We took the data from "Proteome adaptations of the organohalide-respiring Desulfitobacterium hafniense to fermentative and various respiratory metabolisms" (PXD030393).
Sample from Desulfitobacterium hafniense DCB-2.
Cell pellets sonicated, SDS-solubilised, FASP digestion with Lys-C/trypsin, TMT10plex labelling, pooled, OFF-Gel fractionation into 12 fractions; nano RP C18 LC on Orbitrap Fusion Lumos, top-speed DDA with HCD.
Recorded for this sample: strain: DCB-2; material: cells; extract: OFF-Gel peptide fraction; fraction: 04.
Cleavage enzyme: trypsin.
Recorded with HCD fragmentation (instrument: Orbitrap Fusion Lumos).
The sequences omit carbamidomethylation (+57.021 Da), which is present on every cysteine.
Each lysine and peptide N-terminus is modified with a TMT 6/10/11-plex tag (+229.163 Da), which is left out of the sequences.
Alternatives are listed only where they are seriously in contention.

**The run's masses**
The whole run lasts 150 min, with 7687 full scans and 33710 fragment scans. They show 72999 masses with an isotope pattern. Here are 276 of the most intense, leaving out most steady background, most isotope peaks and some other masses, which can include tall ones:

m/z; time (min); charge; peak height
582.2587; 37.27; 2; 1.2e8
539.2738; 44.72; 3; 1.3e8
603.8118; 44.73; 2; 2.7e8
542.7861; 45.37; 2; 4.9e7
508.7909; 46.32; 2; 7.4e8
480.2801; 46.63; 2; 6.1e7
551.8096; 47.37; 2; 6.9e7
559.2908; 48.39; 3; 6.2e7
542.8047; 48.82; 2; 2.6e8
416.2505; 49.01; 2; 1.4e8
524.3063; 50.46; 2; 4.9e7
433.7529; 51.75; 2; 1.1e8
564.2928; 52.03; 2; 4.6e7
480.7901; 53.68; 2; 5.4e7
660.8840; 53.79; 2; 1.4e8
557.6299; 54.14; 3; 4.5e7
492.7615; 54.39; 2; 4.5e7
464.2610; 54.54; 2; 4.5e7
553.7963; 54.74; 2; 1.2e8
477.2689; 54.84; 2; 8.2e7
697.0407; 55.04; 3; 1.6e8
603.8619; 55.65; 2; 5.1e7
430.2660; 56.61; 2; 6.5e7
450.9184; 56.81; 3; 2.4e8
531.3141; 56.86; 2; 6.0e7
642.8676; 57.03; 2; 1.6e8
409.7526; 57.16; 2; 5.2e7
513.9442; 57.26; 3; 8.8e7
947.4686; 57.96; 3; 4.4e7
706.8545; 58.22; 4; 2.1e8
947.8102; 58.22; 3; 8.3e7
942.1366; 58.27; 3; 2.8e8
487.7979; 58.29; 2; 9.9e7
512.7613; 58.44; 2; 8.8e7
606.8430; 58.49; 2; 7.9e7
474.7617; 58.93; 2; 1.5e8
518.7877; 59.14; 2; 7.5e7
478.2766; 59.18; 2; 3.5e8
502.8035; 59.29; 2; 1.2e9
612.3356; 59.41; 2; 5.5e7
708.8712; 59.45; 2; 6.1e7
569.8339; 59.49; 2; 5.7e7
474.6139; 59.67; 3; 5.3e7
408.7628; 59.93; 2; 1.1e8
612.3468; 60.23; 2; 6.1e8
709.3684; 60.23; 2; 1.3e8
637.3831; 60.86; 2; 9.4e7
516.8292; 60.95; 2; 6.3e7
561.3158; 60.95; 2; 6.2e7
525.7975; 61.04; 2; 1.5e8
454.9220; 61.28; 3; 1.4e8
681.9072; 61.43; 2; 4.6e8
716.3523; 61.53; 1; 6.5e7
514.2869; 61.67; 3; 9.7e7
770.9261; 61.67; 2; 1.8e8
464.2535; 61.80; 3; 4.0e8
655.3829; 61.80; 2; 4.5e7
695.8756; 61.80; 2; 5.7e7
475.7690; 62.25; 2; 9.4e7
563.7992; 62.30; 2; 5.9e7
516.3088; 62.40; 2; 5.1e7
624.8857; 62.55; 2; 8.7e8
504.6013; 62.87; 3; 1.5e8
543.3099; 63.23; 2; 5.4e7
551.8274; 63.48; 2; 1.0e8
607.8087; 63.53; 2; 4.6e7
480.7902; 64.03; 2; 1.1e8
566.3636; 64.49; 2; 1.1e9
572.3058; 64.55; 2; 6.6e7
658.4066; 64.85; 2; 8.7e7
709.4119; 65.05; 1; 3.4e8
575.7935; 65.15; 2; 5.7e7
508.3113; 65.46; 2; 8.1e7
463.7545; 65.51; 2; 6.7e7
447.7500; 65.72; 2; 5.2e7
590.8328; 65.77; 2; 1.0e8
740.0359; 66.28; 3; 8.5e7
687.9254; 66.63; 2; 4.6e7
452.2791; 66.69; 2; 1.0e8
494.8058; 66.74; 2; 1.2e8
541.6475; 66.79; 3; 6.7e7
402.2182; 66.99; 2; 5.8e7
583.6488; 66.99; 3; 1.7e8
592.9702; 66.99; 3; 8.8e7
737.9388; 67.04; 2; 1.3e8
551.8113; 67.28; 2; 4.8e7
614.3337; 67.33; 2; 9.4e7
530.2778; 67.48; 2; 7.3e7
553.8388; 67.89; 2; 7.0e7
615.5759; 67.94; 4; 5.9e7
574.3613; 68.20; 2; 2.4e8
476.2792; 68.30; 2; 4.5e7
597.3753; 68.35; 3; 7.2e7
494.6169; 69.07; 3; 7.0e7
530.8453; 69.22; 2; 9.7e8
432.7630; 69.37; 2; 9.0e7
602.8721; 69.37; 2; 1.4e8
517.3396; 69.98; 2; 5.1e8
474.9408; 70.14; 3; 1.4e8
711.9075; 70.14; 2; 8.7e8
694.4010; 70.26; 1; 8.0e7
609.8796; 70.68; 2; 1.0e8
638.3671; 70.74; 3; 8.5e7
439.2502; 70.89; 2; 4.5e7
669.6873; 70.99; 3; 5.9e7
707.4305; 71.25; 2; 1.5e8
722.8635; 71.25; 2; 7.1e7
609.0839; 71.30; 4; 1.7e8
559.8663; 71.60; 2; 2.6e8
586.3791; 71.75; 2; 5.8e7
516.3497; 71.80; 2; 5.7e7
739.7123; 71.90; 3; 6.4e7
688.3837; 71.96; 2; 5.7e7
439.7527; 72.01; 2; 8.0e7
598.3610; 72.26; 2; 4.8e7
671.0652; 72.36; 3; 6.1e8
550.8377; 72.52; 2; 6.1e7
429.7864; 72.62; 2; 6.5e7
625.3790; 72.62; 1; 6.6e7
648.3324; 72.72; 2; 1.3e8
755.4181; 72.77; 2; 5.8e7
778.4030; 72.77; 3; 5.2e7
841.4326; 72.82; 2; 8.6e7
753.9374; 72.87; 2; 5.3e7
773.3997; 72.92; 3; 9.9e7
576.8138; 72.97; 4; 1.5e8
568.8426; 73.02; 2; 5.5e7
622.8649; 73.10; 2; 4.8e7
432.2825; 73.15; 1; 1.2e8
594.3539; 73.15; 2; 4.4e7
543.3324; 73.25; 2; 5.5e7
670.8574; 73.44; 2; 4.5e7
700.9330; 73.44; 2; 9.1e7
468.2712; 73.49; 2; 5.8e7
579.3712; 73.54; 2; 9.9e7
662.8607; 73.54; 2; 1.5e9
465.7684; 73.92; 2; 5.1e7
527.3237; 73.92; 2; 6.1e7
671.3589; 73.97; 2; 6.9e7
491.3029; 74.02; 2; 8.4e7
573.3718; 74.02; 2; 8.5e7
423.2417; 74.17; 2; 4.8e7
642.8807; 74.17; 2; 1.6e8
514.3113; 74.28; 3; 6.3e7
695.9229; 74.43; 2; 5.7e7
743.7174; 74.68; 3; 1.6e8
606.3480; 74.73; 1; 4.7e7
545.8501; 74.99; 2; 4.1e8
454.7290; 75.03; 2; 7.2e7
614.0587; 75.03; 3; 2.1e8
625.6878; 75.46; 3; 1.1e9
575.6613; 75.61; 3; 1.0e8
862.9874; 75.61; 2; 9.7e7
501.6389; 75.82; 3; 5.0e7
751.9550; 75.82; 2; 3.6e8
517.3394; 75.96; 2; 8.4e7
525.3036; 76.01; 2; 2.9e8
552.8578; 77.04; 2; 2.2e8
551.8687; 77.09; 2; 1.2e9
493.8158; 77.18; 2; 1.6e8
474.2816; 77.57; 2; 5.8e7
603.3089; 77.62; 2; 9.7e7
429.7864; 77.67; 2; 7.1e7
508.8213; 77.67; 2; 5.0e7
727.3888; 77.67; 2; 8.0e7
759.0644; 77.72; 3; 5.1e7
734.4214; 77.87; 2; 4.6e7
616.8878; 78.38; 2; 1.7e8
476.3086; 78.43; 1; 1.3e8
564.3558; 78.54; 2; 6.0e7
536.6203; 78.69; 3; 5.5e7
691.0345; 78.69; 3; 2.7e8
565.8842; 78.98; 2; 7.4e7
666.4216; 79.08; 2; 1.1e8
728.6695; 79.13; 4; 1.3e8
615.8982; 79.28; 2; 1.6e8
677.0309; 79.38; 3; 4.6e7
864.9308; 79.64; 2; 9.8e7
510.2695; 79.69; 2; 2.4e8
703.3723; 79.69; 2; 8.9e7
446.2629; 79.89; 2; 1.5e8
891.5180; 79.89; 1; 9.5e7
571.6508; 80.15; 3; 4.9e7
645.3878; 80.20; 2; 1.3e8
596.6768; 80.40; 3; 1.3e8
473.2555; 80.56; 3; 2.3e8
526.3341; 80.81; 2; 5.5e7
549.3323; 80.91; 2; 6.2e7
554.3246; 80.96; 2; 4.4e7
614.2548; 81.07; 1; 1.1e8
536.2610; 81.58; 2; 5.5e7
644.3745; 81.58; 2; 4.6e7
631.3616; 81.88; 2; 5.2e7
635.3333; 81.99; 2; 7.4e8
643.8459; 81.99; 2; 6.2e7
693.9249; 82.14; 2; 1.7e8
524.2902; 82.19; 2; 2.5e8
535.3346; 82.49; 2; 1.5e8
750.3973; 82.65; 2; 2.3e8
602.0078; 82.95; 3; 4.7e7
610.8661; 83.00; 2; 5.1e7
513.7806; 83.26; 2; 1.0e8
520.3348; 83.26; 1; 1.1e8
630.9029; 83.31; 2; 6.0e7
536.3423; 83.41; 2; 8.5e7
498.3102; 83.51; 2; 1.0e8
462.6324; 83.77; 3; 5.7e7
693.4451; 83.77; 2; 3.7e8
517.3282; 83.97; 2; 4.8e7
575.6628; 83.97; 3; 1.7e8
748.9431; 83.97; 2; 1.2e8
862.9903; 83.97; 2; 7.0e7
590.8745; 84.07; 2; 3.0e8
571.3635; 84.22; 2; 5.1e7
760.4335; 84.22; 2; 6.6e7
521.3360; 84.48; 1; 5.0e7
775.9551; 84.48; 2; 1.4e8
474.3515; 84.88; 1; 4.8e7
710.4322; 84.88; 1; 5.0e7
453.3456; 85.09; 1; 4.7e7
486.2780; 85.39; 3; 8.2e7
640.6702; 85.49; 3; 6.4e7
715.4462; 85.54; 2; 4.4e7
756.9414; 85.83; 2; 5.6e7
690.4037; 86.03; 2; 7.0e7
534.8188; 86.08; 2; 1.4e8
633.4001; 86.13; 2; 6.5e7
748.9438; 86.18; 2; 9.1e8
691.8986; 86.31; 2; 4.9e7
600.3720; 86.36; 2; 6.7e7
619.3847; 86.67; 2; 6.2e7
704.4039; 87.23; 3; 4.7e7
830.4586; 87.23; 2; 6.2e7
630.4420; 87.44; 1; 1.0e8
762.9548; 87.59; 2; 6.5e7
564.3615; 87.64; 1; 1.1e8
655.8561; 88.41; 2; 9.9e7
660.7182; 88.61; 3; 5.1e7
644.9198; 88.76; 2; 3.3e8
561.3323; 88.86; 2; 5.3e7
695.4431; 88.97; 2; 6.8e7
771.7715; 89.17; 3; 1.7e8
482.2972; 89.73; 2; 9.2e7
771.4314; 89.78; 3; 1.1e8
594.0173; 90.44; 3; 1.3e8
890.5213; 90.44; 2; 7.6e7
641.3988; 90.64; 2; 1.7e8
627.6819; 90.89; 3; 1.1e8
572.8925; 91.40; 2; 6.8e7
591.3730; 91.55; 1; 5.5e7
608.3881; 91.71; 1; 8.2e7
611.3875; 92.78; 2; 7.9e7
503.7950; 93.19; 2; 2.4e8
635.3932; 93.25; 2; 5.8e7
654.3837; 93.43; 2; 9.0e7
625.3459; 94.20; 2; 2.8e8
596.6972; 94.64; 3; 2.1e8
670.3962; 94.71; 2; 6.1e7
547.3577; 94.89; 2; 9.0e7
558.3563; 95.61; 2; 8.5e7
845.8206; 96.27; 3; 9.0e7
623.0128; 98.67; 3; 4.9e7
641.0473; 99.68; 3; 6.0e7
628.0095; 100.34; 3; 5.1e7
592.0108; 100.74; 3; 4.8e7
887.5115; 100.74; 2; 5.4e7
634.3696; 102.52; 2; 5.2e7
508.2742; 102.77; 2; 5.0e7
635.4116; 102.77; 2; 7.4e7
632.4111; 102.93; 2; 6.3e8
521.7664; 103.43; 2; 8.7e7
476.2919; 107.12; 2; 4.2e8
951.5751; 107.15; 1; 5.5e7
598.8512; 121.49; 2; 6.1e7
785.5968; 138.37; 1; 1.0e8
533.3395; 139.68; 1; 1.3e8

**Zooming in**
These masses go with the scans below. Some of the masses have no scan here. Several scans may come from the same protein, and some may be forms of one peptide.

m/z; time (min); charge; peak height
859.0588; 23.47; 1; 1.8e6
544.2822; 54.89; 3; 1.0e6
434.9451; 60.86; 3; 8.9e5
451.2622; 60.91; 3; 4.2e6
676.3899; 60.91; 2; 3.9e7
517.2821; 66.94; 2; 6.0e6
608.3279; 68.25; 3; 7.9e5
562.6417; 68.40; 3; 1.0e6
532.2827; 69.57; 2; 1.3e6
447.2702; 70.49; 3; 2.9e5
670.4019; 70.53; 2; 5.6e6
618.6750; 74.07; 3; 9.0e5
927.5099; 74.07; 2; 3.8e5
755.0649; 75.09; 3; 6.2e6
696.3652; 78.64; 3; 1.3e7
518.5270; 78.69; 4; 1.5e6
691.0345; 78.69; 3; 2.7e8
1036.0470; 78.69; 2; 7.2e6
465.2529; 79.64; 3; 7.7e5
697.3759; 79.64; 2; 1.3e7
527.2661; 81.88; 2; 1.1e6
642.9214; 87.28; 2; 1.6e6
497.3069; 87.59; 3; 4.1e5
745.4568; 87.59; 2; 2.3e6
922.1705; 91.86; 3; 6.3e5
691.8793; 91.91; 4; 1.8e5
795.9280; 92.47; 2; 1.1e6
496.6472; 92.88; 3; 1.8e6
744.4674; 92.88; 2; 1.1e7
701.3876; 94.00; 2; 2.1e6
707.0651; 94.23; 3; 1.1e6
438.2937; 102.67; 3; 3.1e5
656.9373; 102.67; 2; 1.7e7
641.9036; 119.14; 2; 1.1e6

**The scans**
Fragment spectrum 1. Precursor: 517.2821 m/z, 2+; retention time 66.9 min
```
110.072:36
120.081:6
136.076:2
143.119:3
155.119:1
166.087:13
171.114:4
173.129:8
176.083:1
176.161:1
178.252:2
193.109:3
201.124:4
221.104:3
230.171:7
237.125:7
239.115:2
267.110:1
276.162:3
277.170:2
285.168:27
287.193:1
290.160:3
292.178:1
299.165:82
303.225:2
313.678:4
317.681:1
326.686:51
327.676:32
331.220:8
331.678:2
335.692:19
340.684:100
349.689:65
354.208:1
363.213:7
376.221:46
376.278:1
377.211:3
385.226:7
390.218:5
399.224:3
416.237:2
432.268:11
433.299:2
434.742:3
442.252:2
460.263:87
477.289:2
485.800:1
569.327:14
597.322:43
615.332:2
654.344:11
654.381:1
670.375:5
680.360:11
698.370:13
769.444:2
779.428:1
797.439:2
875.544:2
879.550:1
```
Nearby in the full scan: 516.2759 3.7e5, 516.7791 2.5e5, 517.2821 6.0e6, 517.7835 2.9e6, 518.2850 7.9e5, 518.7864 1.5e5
Assignment: TEHTVAF [firm, 98%]
Identified fragments:
mz,ion
340.684,b_4-H2O 2+
460.263,b_2
349.689,b_4 2+
597.322,b_3
110.072,Imm-H
569.327,a_3
698.370,b_4
166.087,y_1
432.268,a_2
680.360,b_4-H2O
173.129,int. TV-CO
331.220,b_1
237.125,y_2
230.171,intact tag
120.081,Imm-F
670.375,a_4
390.218,b_5-H2O 2+
201.124,int. TV
171.114,int. VA
143.119,int. VA-CO
221.104,int. HT-H2O
434.742,b_6 2+
399.224,b_5 2+
303.225,a_1
442.252,b_2-H2O
239.115,int. HT
797.439,b_5
769.444,a_5
779.428,b_5-H2O
267.110,int. EH

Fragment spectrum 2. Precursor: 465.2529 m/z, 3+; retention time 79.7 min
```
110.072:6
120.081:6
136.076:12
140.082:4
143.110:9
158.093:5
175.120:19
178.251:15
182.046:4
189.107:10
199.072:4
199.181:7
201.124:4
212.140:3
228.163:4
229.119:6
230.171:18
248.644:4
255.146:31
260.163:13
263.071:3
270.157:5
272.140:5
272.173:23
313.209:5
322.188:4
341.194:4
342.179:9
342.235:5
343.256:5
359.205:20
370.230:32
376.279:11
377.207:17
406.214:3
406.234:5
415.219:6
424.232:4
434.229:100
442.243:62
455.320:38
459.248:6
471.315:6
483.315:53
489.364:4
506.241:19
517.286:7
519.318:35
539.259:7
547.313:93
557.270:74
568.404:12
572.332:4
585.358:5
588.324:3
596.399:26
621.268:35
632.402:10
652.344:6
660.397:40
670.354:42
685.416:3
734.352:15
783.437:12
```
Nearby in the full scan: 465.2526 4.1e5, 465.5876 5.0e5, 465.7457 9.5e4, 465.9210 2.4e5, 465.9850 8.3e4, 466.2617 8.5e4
Assignment: M(ox)GLLLDM(ox)SPR [firm, 99%]
Identified fragments:
mz,ion
434.229,b_2
547.313,b_3
557.270,y_5-CH4SO
442.243,y_4-CH4SO
483.315,b_3-CH4SO
670.354,y_6-CH4SO
660.397,b_4
519.318,a_3
621.268,y_5
370.230,b_2-CH4SO
255.146,y_2-NH3
596.399,b_4-CH4SO
272.173,y_2
359.205,y_3
175.120,y_1
506.241,y_4
230.171,intact tag
377.207,b_1
734.352,y_6
783.437,y_7-CH4SO
632.402,a_4
342.179,y_3-NH3
459.248,prec-H2O 3+
415.219,y_7-H2O 2+
229.119,int. LD
406.234,a_2
158.093,y_1-NH3
201.124,int. LD-CO
341.194,y_3-H2O
263.071,int. DM(ox)

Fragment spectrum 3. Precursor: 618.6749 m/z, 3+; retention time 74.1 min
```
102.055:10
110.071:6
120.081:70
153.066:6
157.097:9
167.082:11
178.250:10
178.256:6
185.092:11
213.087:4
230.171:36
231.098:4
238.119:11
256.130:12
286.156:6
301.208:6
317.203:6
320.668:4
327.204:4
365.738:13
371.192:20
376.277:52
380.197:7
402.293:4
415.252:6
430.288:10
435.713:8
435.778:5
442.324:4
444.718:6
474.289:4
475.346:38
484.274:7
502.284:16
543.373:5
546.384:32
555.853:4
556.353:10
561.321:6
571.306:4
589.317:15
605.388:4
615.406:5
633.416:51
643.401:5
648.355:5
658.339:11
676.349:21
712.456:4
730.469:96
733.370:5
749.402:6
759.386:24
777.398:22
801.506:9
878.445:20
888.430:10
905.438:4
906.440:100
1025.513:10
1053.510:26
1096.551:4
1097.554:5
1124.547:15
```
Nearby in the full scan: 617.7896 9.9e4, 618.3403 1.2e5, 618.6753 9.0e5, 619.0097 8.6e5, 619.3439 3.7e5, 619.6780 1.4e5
Assignment: AGGSSSTEFAPSAVK [firm, 99%]
Identified fragments:
mz,ion
906.440,b_8
730.469,y_5
120.081,Imm-F
376.277,y_1
633.416,y_4
475.346,y_2
230.171,intact tag
546.384,y_3
1053.510,b_9
759.386,b_7-H2O
777.398,b_7
676.349,b_6
878.445,a_8
502.284,b_4
589.317,b_5
1124.547,b_10
365.738,y_5 2+
256.130,int. APS
185.092,int. PS
238.119,int. APS-H2O
167.082,int. PS-H2O
658.339,b_6-H2O
1025.513,a_9
888.430,b_8-H2O
102.055,Imm-E
801.506,y_6
157.097,int. PS-CO
484.274,b_4-H2O
749.402,a_7
301.208,b_1
415.252,b_3
561.321,a_5
648.355,a_6
1097.554,a_10 M+1
615.406,y_4-H2O
474.289,a_4
571.306,b_5-H2O
231.098,int. TE
712.456,y_5-H2O
213.087,int. TE-H2O
1096.551,a_10

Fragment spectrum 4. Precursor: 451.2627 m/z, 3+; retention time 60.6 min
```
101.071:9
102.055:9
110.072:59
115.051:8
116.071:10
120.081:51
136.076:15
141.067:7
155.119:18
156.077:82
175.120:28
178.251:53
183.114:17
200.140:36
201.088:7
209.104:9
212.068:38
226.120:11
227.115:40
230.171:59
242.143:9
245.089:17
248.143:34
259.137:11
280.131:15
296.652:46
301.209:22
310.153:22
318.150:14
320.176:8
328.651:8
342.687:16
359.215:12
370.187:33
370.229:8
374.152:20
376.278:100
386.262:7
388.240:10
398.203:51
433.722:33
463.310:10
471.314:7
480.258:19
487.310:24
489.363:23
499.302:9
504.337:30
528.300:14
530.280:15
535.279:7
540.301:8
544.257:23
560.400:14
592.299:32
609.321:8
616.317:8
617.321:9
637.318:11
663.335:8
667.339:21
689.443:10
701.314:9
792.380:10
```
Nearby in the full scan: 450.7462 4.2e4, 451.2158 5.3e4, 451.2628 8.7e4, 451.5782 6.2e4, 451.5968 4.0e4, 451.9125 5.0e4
Assignment: ASM(ox)GAEAIK [firm, 99%]
Identified fragments:
mz,ion
376.278,y_1
230.171,intact tag
592.299,b_4
489.363,y_2
301.209,b_1
560.400,y_3
528.300,b_4-CH4SO
388.240,b_2
792.380,b_6
689.443,y_4
102.055,Imm-E
370.229,b_2-H2O
663.335,b_5
535.279,b_3

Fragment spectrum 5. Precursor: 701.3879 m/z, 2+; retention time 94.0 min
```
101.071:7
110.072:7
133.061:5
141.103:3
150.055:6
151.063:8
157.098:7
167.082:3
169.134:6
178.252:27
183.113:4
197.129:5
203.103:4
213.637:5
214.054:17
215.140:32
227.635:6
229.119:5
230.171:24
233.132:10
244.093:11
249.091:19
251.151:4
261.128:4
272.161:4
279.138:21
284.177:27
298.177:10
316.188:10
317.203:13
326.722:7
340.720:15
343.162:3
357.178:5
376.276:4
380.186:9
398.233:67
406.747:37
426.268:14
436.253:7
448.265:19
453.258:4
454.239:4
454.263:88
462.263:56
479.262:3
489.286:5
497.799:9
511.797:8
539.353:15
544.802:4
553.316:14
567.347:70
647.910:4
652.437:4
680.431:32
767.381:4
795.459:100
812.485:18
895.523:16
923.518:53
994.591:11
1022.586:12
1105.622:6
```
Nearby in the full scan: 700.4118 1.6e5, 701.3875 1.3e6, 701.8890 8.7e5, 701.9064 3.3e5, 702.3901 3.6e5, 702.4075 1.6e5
Assignment: SHLLDQVTM(ox)L [firm, 99%]
Identified fragments:
mz,ion
795.459,b_5
454.263,b_2
567.347,b_3
398.233,b_5 2+
462.263,b_6 2+
923.518,b_6
215.140,y_2-CH4SO
680.431,b_4
230.171,intact tag
279.138,y_2
249.091,int. TM(ox)
895.523,a_6
539.353,a_3
553.316,b_8-H2O 2+
426.268,a_2
317.203,b_1
1022.586,b_7
994.591,a_7
244.093,int. DQ
316.188,y_3-CH4SO
380.186,y_3
511.797,b_7 2+
436.253,b_2-H2O
101.071,Imm-Q
110.072,Imm-H
1105.622,b_8-H2O
229.119,int. LD
357.178,int. LDQ
251.151,int. HL
453.258,b_6-H2O 2+
652.437,a_4
261.128,y_2-H2O
343.162,int. DQV
479.262,int. HLLD

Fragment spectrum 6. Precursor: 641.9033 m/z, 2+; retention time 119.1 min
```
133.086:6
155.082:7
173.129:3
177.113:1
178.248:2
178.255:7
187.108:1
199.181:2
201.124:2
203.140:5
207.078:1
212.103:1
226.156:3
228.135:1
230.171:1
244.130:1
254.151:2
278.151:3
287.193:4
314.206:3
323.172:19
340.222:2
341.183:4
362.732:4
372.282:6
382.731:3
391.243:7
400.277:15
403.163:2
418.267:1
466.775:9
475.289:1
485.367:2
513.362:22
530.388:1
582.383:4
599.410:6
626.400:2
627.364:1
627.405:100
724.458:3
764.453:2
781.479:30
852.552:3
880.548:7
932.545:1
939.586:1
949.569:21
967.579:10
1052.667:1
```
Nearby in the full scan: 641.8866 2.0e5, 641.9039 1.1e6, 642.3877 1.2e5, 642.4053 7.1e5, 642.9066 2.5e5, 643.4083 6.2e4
Assignment: GILNPGVSLLA [firm, 99%]
Identified fragments:
mz,ion
627.405,b_4
781.479,b_6
513.362,b_3
949.569,b_8-H2O
400.277,b_2
967.579,b_8
155.082,int. PG
880.548,b_7
372.282,a_2
599.410,a_4
203.140,y_2
287.193,b_1
341.183,int. PGVS
173.129,int. SL-CO
314.206,int. SLL
852.552,a_7
724.458,b_5
764.453,b_6-NH3
201.124,int. SL
485.367,a_3
254.151,int. PGV
212.103,int. NP
244.130,int. GVS
187.108,int. VS
230.171,intact tag
939.586,a_8
228.135,int. LN

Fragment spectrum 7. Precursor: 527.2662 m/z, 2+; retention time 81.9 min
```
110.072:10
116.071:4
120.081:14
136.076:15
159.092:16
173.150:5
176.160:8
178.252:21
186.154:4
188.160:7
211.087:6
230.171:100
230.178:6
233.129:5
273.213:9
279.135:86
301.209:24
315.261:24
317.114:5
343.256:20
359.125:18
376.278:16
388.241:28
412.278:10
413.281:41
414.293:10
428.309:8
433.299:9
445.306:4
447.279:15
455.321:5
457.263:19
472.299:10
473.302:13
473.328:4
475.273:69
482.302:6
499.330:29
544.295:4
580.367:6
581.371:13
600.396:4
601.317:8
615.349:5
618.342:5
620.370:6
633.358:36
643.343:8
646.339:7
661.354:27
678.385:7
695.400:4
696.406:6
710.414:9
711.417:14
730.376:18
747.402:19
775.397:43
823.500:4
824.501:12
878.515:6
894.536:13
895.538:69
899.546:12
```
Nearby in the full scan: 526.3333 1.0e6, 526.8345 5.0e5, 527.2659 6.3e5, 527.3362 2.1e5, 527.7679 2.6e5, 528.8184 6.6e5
Assignment: ASSWNPY [good, 90%]
Identified fragments:
mz,ion
230.171,intact tag
279.135,y_2
475.273,b_3
775.397,b_5
633.358,a_4
388.241,b_2
661.354,b_4
301.209,b_1
457.263,b_3-H2O
747.402,a_5
159.092,Imm-W
447.279,a_3
136.076,Imm-Y
273.213,a_1
643.343,b_4-H2O

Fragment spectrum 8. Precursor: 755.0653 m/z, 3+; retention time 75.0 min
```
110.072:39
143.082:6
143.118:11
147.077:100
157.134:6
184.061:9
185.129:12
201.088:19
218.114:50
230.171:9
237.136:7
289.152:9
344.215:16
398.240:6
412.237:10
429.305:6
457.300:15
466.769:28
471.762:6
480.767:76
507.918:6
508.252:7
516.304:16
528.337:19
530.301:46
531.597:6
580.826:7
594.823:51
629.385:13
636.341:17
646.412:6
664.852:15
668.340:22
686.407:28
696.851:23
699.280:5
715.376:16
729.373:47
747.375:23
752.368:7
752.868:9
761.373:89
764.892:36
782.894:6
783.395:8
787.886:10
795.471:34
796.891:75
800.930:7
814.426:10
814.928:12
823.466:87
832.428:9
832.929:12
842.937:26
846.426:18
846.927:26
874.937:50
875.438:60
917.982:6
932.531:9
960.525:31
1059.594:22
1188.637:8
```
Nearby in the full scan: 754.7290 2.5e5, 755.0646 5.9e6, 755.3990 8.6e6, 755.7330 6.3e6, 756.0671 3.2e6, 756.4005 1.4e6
Assignment: NLATGHHVEM(ox)GEAVGIIAAQ [firm, 99%]
Identified fragments:
mz,ion
147.077,y_1
761.373,b_12 2+
823.466,b_6
480.767,b_7 2+
796.891,b_13 2+
875.438,b_15 2+ M+1
594.823,b_9 2+
874.937,b_15 2+
218.114,y_2
530.301,b_8 2+
110.072,Imm-H
795.471,a_6
960.525,b_7
686.407,b_5
846.927,b_14 2+ M+1
696.851,b_11 2+
1059.594,b_8
668.340,b_10 2+
201.088,y_2-NH3
528.337,b_3
846.426,b_14 2+
344.215,b_1
457.300,b_2
629.385,b_4
185.129,int. LA
412.237,b_6 2+
787.886,b_13-H2O 2+
932.531,a_7
230.171,intact tag
752.868,b_12-H2O 2+ M+1
289.152,y_3
1188.637,b_9
752.368,b_12-H2O 2+
237.136,int. HV
429.305,a_2
143.082,int. AA
471.762,b_7-H2O 2+
157.134,int. LA-CO

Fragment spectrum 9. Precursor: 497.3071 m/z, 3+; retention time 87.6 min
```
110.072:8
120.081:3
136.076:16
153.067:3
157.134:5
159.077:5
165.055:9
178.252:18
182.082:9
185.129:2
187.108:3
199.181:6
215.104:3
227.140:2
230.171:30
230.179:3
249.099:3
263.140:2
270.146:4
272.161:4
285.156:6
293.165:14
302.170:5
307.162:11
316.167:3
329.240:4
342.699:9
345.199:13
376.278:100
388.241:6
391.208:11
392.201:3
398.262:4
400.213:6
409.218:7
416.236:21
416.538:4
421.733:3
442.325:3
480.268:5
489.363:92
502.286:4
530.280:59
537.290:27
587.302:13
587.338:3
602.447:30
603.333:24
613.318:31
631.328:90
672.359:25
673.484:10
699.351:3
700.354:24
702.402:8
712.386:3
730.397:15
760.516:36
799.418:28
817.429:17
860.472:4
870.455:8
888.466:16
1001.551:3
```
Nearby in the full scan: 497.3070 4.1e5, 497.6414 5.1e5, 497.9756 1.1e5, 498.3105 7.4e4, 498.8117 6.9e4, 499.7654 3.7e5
Assignment: DANTVSALIK [firm, 99%]
Identified fragments:
mz,ion
376.278,y_1
489.363,y_2
631.328,b_4
530.280,b_3
760.516,y_5
613.318,b_4-H2O
602.447,y_3
230.171,intact tag
799.418,b_6-H2O
603.333,a_4
416.236,b_2
817.429,b_6
888.466,b_7
730.397,b_5
345.199,b_1
673.484,y_4
702.402,a_5
870.455,b_7-H2O
388.241,a_2
159.077,int. SA
157.134,int. AL-CO
502.286,a_3
860.472,a_7
272.161,int. SAL
712.386,b_5-H2O
1001.551,b_8
187.108,int. VS
185.129,int. AL

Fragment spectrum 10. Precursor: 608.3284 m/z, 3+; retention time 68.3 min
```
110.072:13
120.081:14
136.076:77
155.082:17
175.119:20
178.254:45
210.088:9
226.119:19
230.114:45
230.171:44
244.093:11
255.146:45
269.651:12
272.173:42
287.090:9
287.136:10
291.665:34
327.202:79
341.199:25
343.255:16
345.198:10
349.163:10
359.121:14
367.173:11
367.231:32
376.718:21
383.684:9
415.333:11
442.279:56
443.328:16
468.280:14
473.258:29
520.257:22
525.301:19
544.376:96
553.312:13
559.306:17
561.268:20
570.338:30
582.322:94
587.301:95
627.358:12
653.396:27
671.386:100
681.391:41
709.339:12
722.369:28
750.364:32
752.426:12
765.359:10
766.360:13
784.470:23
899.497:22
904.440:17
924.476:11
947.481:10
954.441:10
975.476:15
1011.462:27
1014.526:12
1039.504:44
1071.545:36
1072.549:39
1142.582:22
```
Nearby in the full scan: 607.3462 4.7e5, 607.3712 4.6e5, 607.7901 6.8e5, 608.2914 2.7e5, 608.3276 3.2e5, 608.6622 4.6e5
Assignment: HTGGVAGDDITQGLPR [firm, 99%]
Identified fragments:
mz,ion
671.386,y_6
582.322,b_4
442.279,y_4
255.146,y_2-NH3
230.114,int. TQ
1039.504,b_9
230.171,intact tag
272.173,y_2
681.391,b_5
1072.549,y_10 M+1
1071.545,y_10
291.665,b_4 2+
367.231,b_1
570.338,y_5
653.396,a_5
341.199,b_5 2+
784.470,y_7
899.497,y_8
1142.582,y_11
520.257,b_9 2+
376.718,b_6 2+
175.119,y_1
525.301,b_3
359.121,int. AGDD
468.280,b_2
553.312,y_5-NH3
110.072,Imm-H
1014.526,y_9
752.426,b_6
244.093,int. AGD
924.476,b_8
287.136,int. TQG

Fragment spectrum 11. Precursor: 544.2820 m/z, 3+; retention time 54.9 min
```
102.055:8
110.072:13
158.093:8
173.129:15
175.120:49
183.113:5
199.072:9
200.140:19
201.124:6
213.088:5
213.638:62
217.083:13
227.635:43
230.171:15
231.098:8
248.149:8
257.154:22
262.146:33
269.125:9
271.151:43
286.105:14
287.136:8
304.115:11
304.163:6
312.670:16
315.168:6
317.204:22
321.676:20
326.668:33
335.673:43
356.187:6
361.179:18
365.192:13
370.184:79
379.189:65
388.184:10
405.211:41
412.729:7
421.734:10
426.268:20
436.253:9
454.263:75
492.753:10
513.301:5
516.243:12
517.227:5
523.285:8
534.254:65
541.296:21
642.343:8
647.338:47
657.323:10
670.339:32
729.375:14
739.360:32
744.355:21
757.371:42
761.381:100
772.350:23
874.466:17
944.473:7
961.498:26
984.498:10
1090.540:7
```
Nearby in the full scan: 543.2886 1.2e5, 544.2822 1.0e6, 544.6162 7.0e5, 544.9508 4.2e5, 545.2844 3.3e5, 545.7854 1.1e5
Assignment: SHSESINIETER [firm, 99%]
Identified fragments:
mz,ion
761.381,y_6
370.184,b_5-H2O 2+
454.263,b_2
379.189,b_5 2+
534.254,y_4
175.120,y_1
647.338,y_5
271.151,b_3 2+
335.673,b_4 2+
227.635,b_2 2+
757.371,b_5
405.211,y_3
326.668,b_4-H2O 2+
262.146,b_3-H2O 2+
739.360,b_5-H2O
670.339,b_4
961.498,y_8
317.204,b_1
744.355,y_6-NH3
541.296,b_3
426.268,a_2
874.466,y_7
173.129,int. SI-CO
230.171,intact tag
729.375,a_5
286.105,int. SES-H2O
110.072,Imm-H
217.083,int. SE
516.243,y_4-H2O
304.115,int. SES
984.498,b_7
388.184,y_3-NH3
492.753,b_7 2+
199.072,int. SE-H2O
436.253,b_2-H2O
158.093,y_1-NH3
287.136,y_2-NH3
102.055,Imm-E
642.343,a_4
231.098,int. ET
523.285,b_3-H2O
1090.540,y_9
944.473,y_8-NH3
304.163,y_2
201.124,int. SI
315.168,y_5-H2O 2+
513.301,a_3
213.088,int. ET-H2O
517.227,y_4-NH3
183.113,int. SI-H2O

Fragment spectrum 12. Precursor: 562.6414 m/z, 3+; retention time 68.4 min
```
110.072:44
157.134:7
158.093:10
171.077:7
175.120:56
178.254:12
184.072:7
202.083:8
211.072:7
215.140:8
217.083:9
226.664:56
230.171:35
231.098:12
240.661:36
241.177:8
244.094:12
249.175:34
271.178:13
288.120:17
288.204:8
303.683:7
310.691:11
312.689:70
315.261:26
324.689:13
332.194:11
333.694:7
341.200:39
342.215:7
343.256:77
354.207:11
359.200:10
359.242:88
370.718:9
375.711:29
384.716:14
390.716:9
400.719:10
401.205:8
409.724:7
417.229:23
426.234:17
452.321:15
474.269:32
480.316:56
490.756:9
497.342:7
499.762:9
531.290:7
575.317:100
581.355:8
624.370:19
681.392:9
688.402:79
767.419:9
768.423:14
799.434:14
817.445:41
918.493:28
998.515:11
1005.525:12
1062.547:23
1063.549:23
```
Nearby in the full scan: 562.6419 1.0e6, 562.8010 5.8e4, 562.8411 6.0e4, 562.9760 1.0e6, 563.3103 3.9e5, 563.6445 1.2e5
Assignment: unassigned

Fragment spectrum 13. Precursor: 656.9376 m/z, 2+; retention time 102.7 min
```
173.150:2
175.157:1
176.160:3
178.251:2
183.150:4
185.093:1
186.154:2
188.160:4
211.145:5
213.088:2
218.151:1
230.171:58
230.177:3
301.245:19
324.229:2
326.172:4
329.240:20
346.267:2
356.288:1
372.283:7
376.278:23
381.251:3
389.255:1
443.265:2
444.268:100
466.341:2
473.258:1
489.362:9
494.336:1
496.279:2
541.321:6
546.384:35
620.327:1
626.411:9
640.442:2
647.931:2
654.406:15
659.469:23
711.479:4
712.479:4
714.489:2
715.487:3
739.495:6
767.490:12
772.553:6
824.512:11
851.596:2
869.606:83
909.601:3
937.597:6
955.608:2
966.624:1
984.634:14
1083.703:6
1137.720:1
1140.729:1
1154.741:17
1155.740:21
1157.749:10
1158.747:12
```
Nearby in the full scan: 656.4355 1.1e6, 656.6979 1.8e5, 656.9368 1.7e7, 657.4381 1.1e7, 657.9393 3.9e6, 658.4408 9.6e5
Assignment: VDPLLGLK [firm, 99%]
Identified fragments:
mz,ion
444.268,b_2
869.606,y_6
230.171,intact tag
546.384,y_3
376.278,y_1
659.469,y_4
329.240,b_1
301.245,a_1
654.406,b_4
984.634,y_7
767.490,b_5
824.512,b_6
626.411,a_4
489.362,y_2
739.495,a_5
772.553,y_5
541.321,b_3
937.597,b_7
211.145,int. PL
183.150,int. PL-CO
326.172,int. DPL
909.601,a_7
381.251,int. PLLG
213.088,int. DP
647.931,prec-H2O 2+
324.229,int. PLL
966.624,y_7-H2O
494.336,int. PLLGL
185.093,int. DP-CO

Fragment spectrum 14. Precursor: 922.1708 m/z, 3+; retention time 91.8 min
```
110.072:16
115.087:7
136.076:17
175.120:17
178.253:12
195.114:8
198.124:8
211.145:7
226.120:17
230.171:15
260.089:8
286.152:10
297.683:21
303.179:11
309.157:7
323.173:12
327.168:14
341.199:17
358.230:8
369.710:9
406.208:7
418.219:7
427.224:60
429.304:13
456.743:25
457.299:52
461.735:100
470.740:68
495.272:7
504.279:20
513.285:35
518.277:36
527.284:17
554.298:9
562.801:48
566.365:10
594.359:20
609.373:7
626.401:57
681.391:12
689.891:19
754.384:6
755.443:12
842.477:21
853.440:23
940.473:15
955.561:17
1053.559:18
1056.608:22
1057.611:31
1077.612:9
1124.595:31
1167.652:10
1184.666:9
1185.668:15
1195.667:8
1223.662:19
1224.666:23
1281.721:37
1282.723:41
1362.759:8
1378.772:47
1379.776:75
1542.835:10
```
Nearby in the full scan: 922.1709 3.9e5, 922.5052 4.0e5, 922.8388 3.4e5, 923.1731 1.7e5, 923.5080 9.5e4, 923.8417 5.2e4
Assignment: AGVHSGDSIAVYPPQTLSEPLIQR [firm, 99%]
Identified fragments:
mz,ion
461.735,b_8-H2O 2+
1379.776,y_12 M+1
470.740,b_8 2+
427.224,b_7 2+
626.401,y_5
457.299,b_3
562.801,b_10 2+
1378.772,y_12
1282.723,y_11 M+1
1281.721,y_11
518.277,b_9-H2O 2+
1124.595,b_10
1224.666,b_11 M+1
853.440,b_7
1056.608,y_9
297.683,b_4 2+
842.477,y_7
594.359,b_4
689.891,y_12 2+
1223.662,b_11
1053.559,b_9
226.120,int. PQ
136.076,Imm-Y
955.561,y_8
527.284,b_9 2+
175.120,y_1
341.199,b_5 2+
110.072,Imm-H
230.171,intact tag
940.473,b_8
327.168,int. PQT
429.304,a_3
323.173,int. PPQ
681.391,b_5
755.443,y_6
303.179,y_2
566.365,a_4
1167.652,y_10-NH3
286.152,y_2-NH3
1184.666,y_10
369.710,b_6 2+
195.114,int. PP
358.230,b_2
1195.667,a_11
260.089,int. SGD
198.124,int. PQ-CO
609.373,y_5-NH3
418.219,b_7-H2O 2+
309.157,int. PQT-H2O
211.145,int. PL

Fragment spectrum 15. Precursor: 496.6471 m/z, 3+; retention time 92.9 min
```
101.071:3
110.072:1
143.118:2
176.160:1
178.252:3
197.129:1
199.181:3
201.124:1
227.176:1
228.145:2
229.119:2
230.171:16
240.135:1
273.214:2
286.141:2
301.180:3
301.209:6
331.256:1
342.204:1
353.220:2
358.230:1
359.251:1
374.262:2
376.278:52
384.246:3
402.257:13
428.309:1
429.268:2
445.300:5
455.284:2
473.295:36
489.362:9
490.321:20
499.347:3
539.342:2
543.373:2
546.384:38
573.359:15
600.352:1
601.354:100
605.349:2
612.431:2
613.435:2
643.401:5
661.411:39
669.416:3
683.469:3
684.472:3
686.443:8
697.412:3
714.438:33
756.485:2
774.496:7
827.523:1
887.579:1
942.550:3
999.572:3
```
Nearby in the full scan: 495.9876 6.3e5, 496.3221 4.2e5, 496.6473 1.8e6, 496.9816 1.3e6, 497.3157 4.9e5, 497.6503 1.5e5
Assignment: ATAQLLDGIK [firm, 99%]
Identified fragments:
mz,ion
601.354,b_4
376.278,y_1
661.411,y_4
546.384,y_3
473.295,b_3
714.438,b_5
230.171,intact tag
573.359,a_4
402.257,b_2
489.362,y_2
686.443,a_5
774.496,y_5
301.209,b_1
643.401,y_4-H2O
445.300,a_3
697.412,b_5-NH3
384.246,b_2-H2O
101.071,Imm-Q
199.181,int. LL-CO
999.572,b_8
942.550,b_7
229.119,int. LD
455.284,b_3-H2O
756.485,y_5-H2O
286.141,int. LDG
273.214,a_1
374.262,a_2
359.251,y_1-NH3
827.523,b_6
227.176,int. LL
201.124,int. LD-CO
342.204,int. LLD
887.579,y_6

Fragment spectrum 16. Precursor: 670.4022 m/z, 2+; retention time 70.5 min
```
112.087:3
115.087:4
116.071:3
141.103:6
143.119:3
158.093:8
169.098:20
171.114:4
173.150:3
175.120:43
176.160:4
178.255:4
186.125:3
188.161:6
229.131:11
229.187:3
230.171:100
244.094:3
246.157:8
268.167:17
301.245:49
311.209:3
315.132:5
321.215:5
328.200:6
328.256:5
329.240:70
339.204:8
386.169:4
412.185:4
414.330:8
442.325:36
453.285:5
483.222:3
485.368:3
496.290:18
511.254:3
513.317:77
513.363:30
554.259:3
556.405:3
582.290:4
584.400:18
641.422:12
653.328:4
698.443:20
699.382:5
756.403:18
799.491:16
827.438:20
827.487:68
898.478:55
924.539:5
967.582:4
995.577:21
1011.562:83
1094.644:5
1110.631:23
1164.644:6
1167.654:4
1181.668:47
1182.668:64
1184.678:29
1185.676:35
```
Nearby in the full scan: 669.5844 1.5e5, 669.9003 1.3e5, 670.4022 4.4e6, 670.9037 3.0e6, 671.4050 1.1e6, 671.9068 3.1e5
Assignment: VIAAGGEPAVAR [firm, 99%]
Identified fragments:
mz,ion
230.171,intact tag
1011.562,y_11
513.317,y_5
329.240,b_1
827.487,b_7
898.478,y_10
301.245,a_1
175.120,y_1
442.325,b_2
513.363,b_3
995.577,b_9
169.098,int. PA
698.443,b_6
827.438,y_9
584.400,b_4
756.403,y_8
496.290,y_5-NH3
268.167,int. PAV
799.491,a_7
641.422,b_5
229.131,y_2-NH3
414.330,a_2
158.093,y_1-NH3
246.157,y_2
339.204,int. PAVA
328.200,y_3-NH3
141.103,int. PA-CO
924.539,b_8
315.132,int. AGGE
1094.644,b_10
699.382,y_7
967.582,a_9
171.114,int. AV
244.094,int. GGE
112.087,Imm-R-NH3
556.405,a_4
143.119,int. AV-CO
485.368,a_3

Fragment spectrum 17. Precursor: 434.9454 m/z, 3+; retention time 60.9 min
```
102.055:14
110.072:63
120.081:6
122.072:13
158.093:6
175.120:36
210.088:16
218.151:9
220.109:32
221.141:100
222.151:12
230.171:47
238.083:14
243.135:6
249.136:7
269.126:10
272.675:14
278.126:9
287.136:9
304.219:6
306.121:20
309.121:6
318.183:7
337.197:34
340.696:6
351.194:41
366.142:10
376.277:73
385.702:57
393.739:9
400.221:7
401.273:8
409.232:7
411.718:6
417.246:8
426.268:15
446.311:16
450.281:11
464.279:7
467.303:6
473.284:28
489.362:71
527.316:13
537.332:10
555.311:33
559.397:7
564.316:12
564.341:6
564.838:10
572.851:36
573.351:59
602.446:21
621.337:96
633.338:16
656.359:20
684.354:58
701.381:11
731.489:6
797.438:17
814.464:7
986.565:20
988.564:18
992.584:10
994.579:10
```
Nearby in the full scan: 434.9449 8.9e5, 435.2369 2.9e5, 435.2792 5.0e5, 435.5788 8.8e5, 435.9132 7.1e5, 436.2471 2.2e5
Assignment: GREEILK [fair, 70%]; else GREELIK [speculative, 30%]
Mass alone cannot separate the I and L versions.
Identified fragments, taking the likeliest candidate:
mz,ion
376.277,y_1
489.362,y_2
684.354,b_4-NH3
230.171,intact tag
351.194,b_4 2+
555.311,b_3-NH3
602.446,y_3
797.438,b_5-NH3
426.268,b_2-NH3
102.055,Imm-E
222.151,b_2 2+
701.381,b_4
814.464,b_5
464.279,b_6 2+
731.489,y_4

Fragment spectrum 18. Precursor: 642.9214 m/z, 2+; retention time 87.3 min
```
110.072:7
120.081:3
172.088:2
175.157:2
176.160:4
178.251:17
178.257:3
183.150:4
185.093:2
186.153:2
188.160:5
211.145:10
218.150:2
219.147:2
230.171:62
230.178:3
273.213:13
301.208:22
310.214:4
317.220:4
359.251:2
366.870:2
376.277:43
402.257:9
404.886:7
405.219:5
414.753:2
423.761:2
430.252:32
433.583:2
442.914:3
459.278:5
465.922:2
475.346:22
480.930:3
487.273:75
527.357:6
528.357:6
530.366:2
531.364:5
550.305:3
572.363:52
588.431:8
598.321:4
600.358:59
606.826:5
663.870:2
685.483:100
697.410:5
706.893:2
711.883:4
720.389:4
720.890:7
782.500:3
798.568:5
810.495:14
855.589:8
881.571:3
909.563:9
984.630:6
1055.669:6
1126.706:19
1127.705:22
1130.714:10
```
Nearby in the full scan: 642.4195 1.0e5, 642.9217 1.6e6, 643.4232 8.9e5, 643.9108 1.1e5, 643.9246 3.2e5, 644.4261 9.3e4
Assignment: AEGIPLVK [firm, 99%]
Identified fragments:
mz,ion
685.483,y_4
487.273,b_3
230.171,intact tag
600.358,b_4
572.363,a_4
376.277,y_1
430.252,b_2
475.346,y_2
301.208,b_1
810.495,b_6
273.213,a_1
211.145,int. IP
402.257,a_2
909.563,b_7
855.589,y_6
588.431,y_3
984.630,y_7
697.410,b_5
798.568,y_5
459.278,a_3
310.214,int. PLV
183.150,int. IP-CO
782.500,a_6
881.571,a_7
359.251,y_1-NH3

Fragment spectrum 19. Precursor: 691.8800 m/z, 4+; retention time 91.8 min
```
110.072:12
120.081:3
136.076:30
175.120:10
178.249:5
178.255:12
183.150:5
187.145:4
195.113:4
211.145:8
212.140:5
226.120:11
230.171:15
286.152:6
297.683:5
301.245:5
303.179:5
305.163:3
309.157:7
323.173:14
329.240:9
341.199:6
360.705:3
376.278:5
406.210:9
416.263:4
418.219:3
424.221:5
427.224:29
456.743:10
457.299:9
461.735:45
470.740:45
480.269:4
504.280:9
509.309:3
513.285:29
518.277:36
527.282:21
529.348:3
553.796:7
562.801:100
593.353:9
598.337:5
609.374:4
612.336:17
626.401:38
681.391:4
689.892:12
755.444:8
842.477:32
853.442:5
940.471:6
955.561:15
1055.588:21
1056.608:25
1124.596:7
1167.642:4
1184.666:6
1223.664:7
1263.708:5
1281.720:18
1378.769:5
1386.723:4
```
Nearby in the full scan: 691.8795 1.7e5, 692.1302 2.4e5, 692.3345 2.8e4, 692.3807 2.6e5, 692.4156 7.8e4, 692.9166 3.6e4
Same neutral mass as scan 14, at another charge and at about the same time. Recurring here: scan 14's y_6, y_7, y_8, y_9, y_10, y_11, y_12 and y_12 2+.
Assignment: AGVHSGDSIAVYPPQTLSEPLIQR [firm, 99%]
Identified fragments:
mz,ion
562.801,b_10 2+
461.735,b_8-H2O 2+
470.740,b_8 2+
626.401,y_5
518.277,b_9-H2O 2+
842.477,y_7
136.076,Imm-Y
427.224,b_7 2+
1056.608,y_9
527.282,b_9 2+
1281.720,y_11
612.336,b_11 2+
955.561,y_8
230.171,intact tag
323.173,int. PPQ
689.892,y_12 2+
110.072,Imm-H
226.120,int. PQ
175.120,y_1
457.299,b_3
755.444,y_6
211.145,int. PL
1124.596,b_10
1223.664,b_11
553.796,b_10-H2O 2+
940.471,b_8
286.152,y_2-NH3
341.199,b_5 2+
1184.666,y_10
424.221,int. PPQT
1263.708,y_11-H2O
183.150,int. PL-CO
297.683,b_4 2+
303.179,y_2
853.442,b_7
1378.769,y_12
195.113,int. PP
1167.642,y_10-NH3
609.374,y_5-NH3
416.263,y_3
681.391,b_5
1386.723,b_12
418.219,b_7-H2O 2+
360.705,b_6-H2O 2+
529.348,y_4

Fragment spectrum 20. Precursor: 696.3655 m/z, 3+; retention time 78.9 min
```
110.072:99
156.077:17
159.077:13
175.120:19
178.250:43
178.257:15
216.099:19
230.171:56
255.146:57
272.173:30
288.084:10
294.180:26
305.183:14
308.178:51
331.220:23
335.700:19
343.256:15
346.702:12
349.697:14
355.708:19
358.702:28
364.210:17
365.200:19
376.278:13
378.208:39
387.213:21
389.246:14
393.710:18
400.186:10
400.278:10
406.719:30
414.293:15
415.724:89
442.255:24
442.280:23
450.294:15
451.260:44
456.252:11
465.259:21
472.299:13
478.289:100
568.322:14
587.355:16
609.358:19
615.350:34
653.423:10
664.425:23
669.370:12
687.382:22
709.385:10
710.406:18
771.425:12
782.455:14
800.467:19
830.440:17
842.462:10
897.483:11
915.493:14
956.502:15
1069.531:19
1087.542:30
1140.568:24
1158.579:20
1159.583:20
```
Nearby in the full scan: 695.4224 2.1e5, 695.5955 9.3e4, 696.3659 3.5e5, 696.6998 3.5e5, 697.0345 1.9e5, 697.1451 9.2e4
Assignment: none found

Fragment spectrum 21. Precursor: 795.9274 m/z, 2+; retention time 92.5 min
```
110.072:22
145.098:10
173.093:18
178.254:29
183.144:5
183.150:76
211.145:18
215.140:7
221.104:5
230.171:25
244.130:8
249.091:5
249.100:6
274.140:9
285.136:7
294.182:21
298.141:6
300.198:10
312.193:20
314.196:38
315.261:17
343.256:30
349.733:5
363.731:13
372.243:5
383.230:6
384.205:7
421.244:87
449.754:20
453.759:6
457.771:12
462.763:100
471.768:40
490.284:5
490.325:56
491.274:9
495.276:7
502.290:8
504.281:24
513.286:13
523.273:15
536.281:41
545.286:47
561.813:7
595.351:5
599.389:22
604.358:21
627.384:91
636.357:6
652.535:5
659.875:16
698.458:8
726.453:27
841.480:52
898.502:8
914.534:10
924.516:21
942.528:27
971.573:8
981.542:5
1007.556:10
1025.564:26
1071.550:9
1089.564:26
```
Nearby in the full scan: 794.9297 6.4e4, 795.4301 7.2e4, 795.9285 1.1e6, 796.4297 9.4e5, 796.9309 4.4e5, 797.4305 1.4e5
Assignment: IFHVDTM(ox)PITAT [firm, 99%]
Identified fragments:
mz,ion
462.763,b_6-H2O 2+
627.384,b_3
183.150,int. PI-CO
490.325,b_2
841.480,b_5
545.286,b_7 2+
536.281,b_7-H2O 2+
471.768,b_6 2+
343.256,b_1
726.453,b_4
942.528,b_6
1025.564,b_7-CH4SO
1089.564,b_7
230.171,intact tag
599.389,a_3
110.072,Imm-H
294.182,int. PIT-H2O
924.516,b_6-H2O
312.193,int. PIT
173.093,y_2-H2O
211.145,int. PI
315.261,a_1
914.534,a_6
1071.550,b_7-H2O
274.140,y_3-H2O
502.290,y_5
698.458,a_4
285.136,int. FH
384.205,int. FHV
215.140,int. IT
383.230,int. PITA
249.091,int. TM(ox)

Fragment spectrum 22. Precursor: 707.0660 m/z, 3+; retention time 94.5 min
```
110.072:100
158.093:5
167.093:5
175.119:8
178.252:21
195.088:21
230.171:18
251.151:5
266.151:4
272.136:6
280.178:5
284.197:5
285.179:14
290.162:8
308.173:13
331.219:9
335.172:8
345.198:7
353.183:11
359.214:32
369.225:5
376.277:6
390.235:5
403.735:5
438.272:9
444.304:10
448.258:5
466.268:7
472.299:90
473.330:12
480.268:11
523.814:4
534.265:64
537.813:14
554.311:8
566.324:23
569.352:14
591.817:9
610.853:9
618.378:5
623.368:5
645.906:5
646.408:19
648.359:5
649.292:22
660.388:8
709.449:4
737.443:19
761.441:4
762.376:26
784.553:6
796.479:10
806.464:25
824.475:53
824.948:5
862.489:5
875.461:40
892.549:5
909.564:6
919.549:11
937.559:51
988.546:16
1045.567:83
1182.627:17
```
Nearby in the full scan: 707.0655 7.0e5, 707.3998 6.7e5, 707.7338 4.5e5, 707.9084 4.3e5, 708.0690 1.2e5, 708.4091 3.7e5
Assignment: ELPPASLHGILLDSSAGGR [firm, 99%]
Identified fragments:
mz,ion
110.072,Imm-H
472.299,b_2
1045.567,y_11
534.265,y_6
824.475,b_6
937.559,b_7
875.461,y_9
359.214,b_1
762.376,y_8
806.464,b_6-H2O
566.324,b_9 2+
649.292,y_7
195.088,int. HG
737.443,b_5
230.171,intact tag
1182.627,y_12
988.546,y_10
569.352,b_3
537.813,b_8 2+
308.173,int. LHG
919.549,b_7-H2O
353.183,int. PPAS
444.304,a_2
796.479,a_6
591.817,y_12 2+
331.219,a_1
175.119,y_1
466.268,int. PPASL
272.136,y_3-NH3
909.564,a_7
648.359,y_13 2+
158.093,y_1-NH3
251.151,int. LH
167.093,int. HG-CO
284.197,int. GIL
709.449,a_5
266.151,int. PPA

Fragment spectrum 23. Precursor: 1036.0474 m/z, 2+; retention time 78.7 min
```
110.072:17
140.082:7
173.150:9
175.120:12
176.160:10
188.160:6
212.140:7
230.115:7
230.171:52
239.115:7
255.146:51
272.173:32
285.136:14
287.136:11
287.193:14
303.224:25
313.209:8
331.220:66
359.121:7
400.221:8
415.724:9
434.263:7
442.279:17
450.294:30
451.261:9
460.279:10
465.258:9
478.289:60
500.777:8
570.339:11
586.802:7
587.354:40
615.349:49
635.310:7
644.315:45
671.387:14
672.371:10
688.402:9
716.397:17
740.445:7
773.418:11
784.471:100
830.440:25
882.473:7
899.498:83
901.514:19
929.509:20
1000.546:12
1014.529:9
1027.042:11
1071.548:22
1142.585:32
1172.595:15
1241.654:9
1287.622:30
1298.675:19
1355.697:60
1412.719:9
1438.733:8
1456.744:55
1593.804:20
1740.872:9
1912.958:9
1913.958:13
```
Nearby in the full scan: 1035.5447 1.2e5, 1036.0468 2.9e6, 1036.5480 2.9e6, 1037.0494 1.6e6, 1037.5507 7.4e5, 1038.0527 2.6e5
Relative to scan 10, the neutral mass is about 248.12 Da heavier. Recurring here: scan 10's y_4, y_5, y_6, y_7, y_8, y_9, y_10 and y_11. Moved by the same mass: that scan's b_1 to 615.349 (b_3 here), b_2 to 716.397 (b_4 here), b_3 to 773.418 (b_5 here), b_4 to 830.440 (b_6 here), b_5 to 929.509 (b_7 here).
Assignment: TFHTGGVAGDDITQGLPR [firm, 99%]
Identified fragments:
mz,ion
784.471,y_7
899.498,y_8
331.220,b_1
1355.697,y_14
478.289,b_2
1456.744,y_15
230.171,intact tag
255.146,y_2-NH3
615.349,b_3
644.315,b_11 2+
587.354,a_3
272.173,y_2
1142.585,y_11
450.294,a_2
1287.622,b_11
303.224,a_1
830.440,b_6
1071.548,y_10
1593.804,y_16
929.509,b_7
901.514,a_7
1298.675,y_13
716.397,b_4
110.072,Imm-H
442.279,y_4
1172.595,b_10
285.136,int. FH
671.387,y_6
175.120,y_1
1000.546,b_8
1027.042,prec-H2O 2+
287.136,int. TQG
570.339,y_5
773.418,b_5
460.279,b_2-H2O
688.402,a_4
1241.654,y_12
1740.872,y_17
1014.529,y_9
400.221,int. ITQG
1438.733,y_15-H2O
239.115,int. HT
635.310,b_11-H2O 2+
359.121,int. AGDD
586.802,b_10 2+
882.473,y_8-NH3
230.115,int. TQ

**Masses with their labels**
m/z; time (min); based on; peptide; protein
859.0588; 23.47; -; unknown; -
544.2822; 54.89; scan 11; SHSESINIETER; asd
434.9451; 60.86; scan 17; GREEILK (I or L uncertain); ftsH
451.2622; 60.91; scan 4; ASM(ox)GAEAIK; rpoC
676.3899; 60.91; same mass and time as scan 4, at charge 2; ASM(ox)GAEAIK; rpoC
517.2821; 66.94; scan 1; TEHTVAF; Prokaryotic membrane lipoprotein lipid attachment site profile (B8G0S2)
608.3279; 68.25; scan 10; HTGGVAGDDITQGLPR; rpoC
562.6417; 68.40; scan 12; unknown; -
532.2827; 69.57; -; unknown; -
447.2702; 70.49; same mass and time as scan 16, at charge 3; VIAAGGEPAVAR; rpoC
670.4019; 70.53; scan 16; VIAAGGEPAVAR; rpoC
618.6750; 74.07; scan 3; AGGSSSTEFAPSAVK; asd
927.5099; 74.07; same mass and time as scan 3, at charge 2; AGGSSSTEFAPSAVK; asd
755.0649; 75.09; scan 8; NLATGHHVEM(ox)GEAVGIIAAQ; rpoC
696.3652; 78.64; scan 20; unknown; -
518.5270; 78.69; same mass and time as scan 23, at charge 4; TFHTGGVAGDDITQGLPR; rpoC
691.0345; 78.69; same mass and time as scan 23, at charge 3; TFHTGGVAGDDITQGLPR; rpoC
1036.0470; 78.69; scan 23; TFHTGGVAGDDITQGLPR; rpoC
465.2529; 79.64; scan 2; M(ox)GLLLDM(ox)SPR; rpoC
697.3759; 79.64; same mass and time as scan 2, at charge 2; M(ox)GLLLDM(ox)SPR; rpoC
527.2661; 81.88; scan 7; ASSWNPY; carB
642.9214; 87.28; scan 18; AEGIPLVK; carB
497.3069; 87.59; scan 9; DANTVSALIK; Prokaryotic membrane lipoprotein lipid attachment site profile (B8G0S2)
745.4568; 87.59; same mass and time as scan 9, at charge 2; DANTVSALIK; Prokaryotic membrane lipoprotein lipid attachment site profile (B8G0S2)
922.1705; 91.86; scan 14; AGVHSGDSIAVYPPQTLSEPLIQR; carB
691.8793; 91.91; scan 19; AGVHSGDSIAVYPPQTLSEPLIQR; carB
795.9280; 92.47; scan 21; IFHVDTM(ox)PITAT; asd
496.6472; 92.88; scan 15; ATAQLLDGIK; rpoC
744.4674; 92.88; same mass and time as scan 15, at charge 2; ATAQLLDGIK; rpoC
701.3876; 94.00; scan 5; SHLLDQVTM(ox)L; ftsH
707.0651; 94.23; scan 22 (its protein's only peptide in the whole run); ELPPASLHGILLDSSAGGR; trpF (rests on one peptide)
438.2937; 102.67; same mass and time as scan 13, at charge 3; VDPLLGLK; rpoC
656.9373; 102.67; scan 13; VDPLLGLK; rpoC
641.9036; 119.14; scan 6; GILNPGVSLLA; FAD linked oxidase domain protein (B8FVI6)

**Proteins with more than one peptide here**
- Scans 1 and 9: 2 peptides of Prokaryotic membrane lipoprotein lipid attachment site profile (Dhaf_0273, B8G0S2). These scans cover residues 57-63 and 289-298 of its 301 residues.
- Scans 2, 4, 8, 10, 13, 15, 16 and 23: 8 peptides of DNA-directed RNA polymerase subunit beta' (rpoC, Q250N9). These scans cover residues 120-129, 174-182, 597-606, 867-886, 899-916, 1066-1077 and 1115-1122 of its 1161 residues.
- Scans 3, 11 and 21: 3 peptides of Aspartate-semialdehyde dehydrogenase (asd, B8FQZ0). These scans cover residues 70-84, 218-229 and 238-249 of its 329 residues.
- Scans 5 and 17: 2 peptides of ATP-dependent zinc metalloprotease FtsH (ftsH, B8FZD0). These scans cover residues 331-337 and 465-474 of its 657 residues.
- Scans 7, 14, 18 and 19: 3 peptides of Carbamoyl phosphate synthase large chain (carB, B8FT10). These scans cover residues 457-463, 782-805 and 954-961 of its 1065 residues.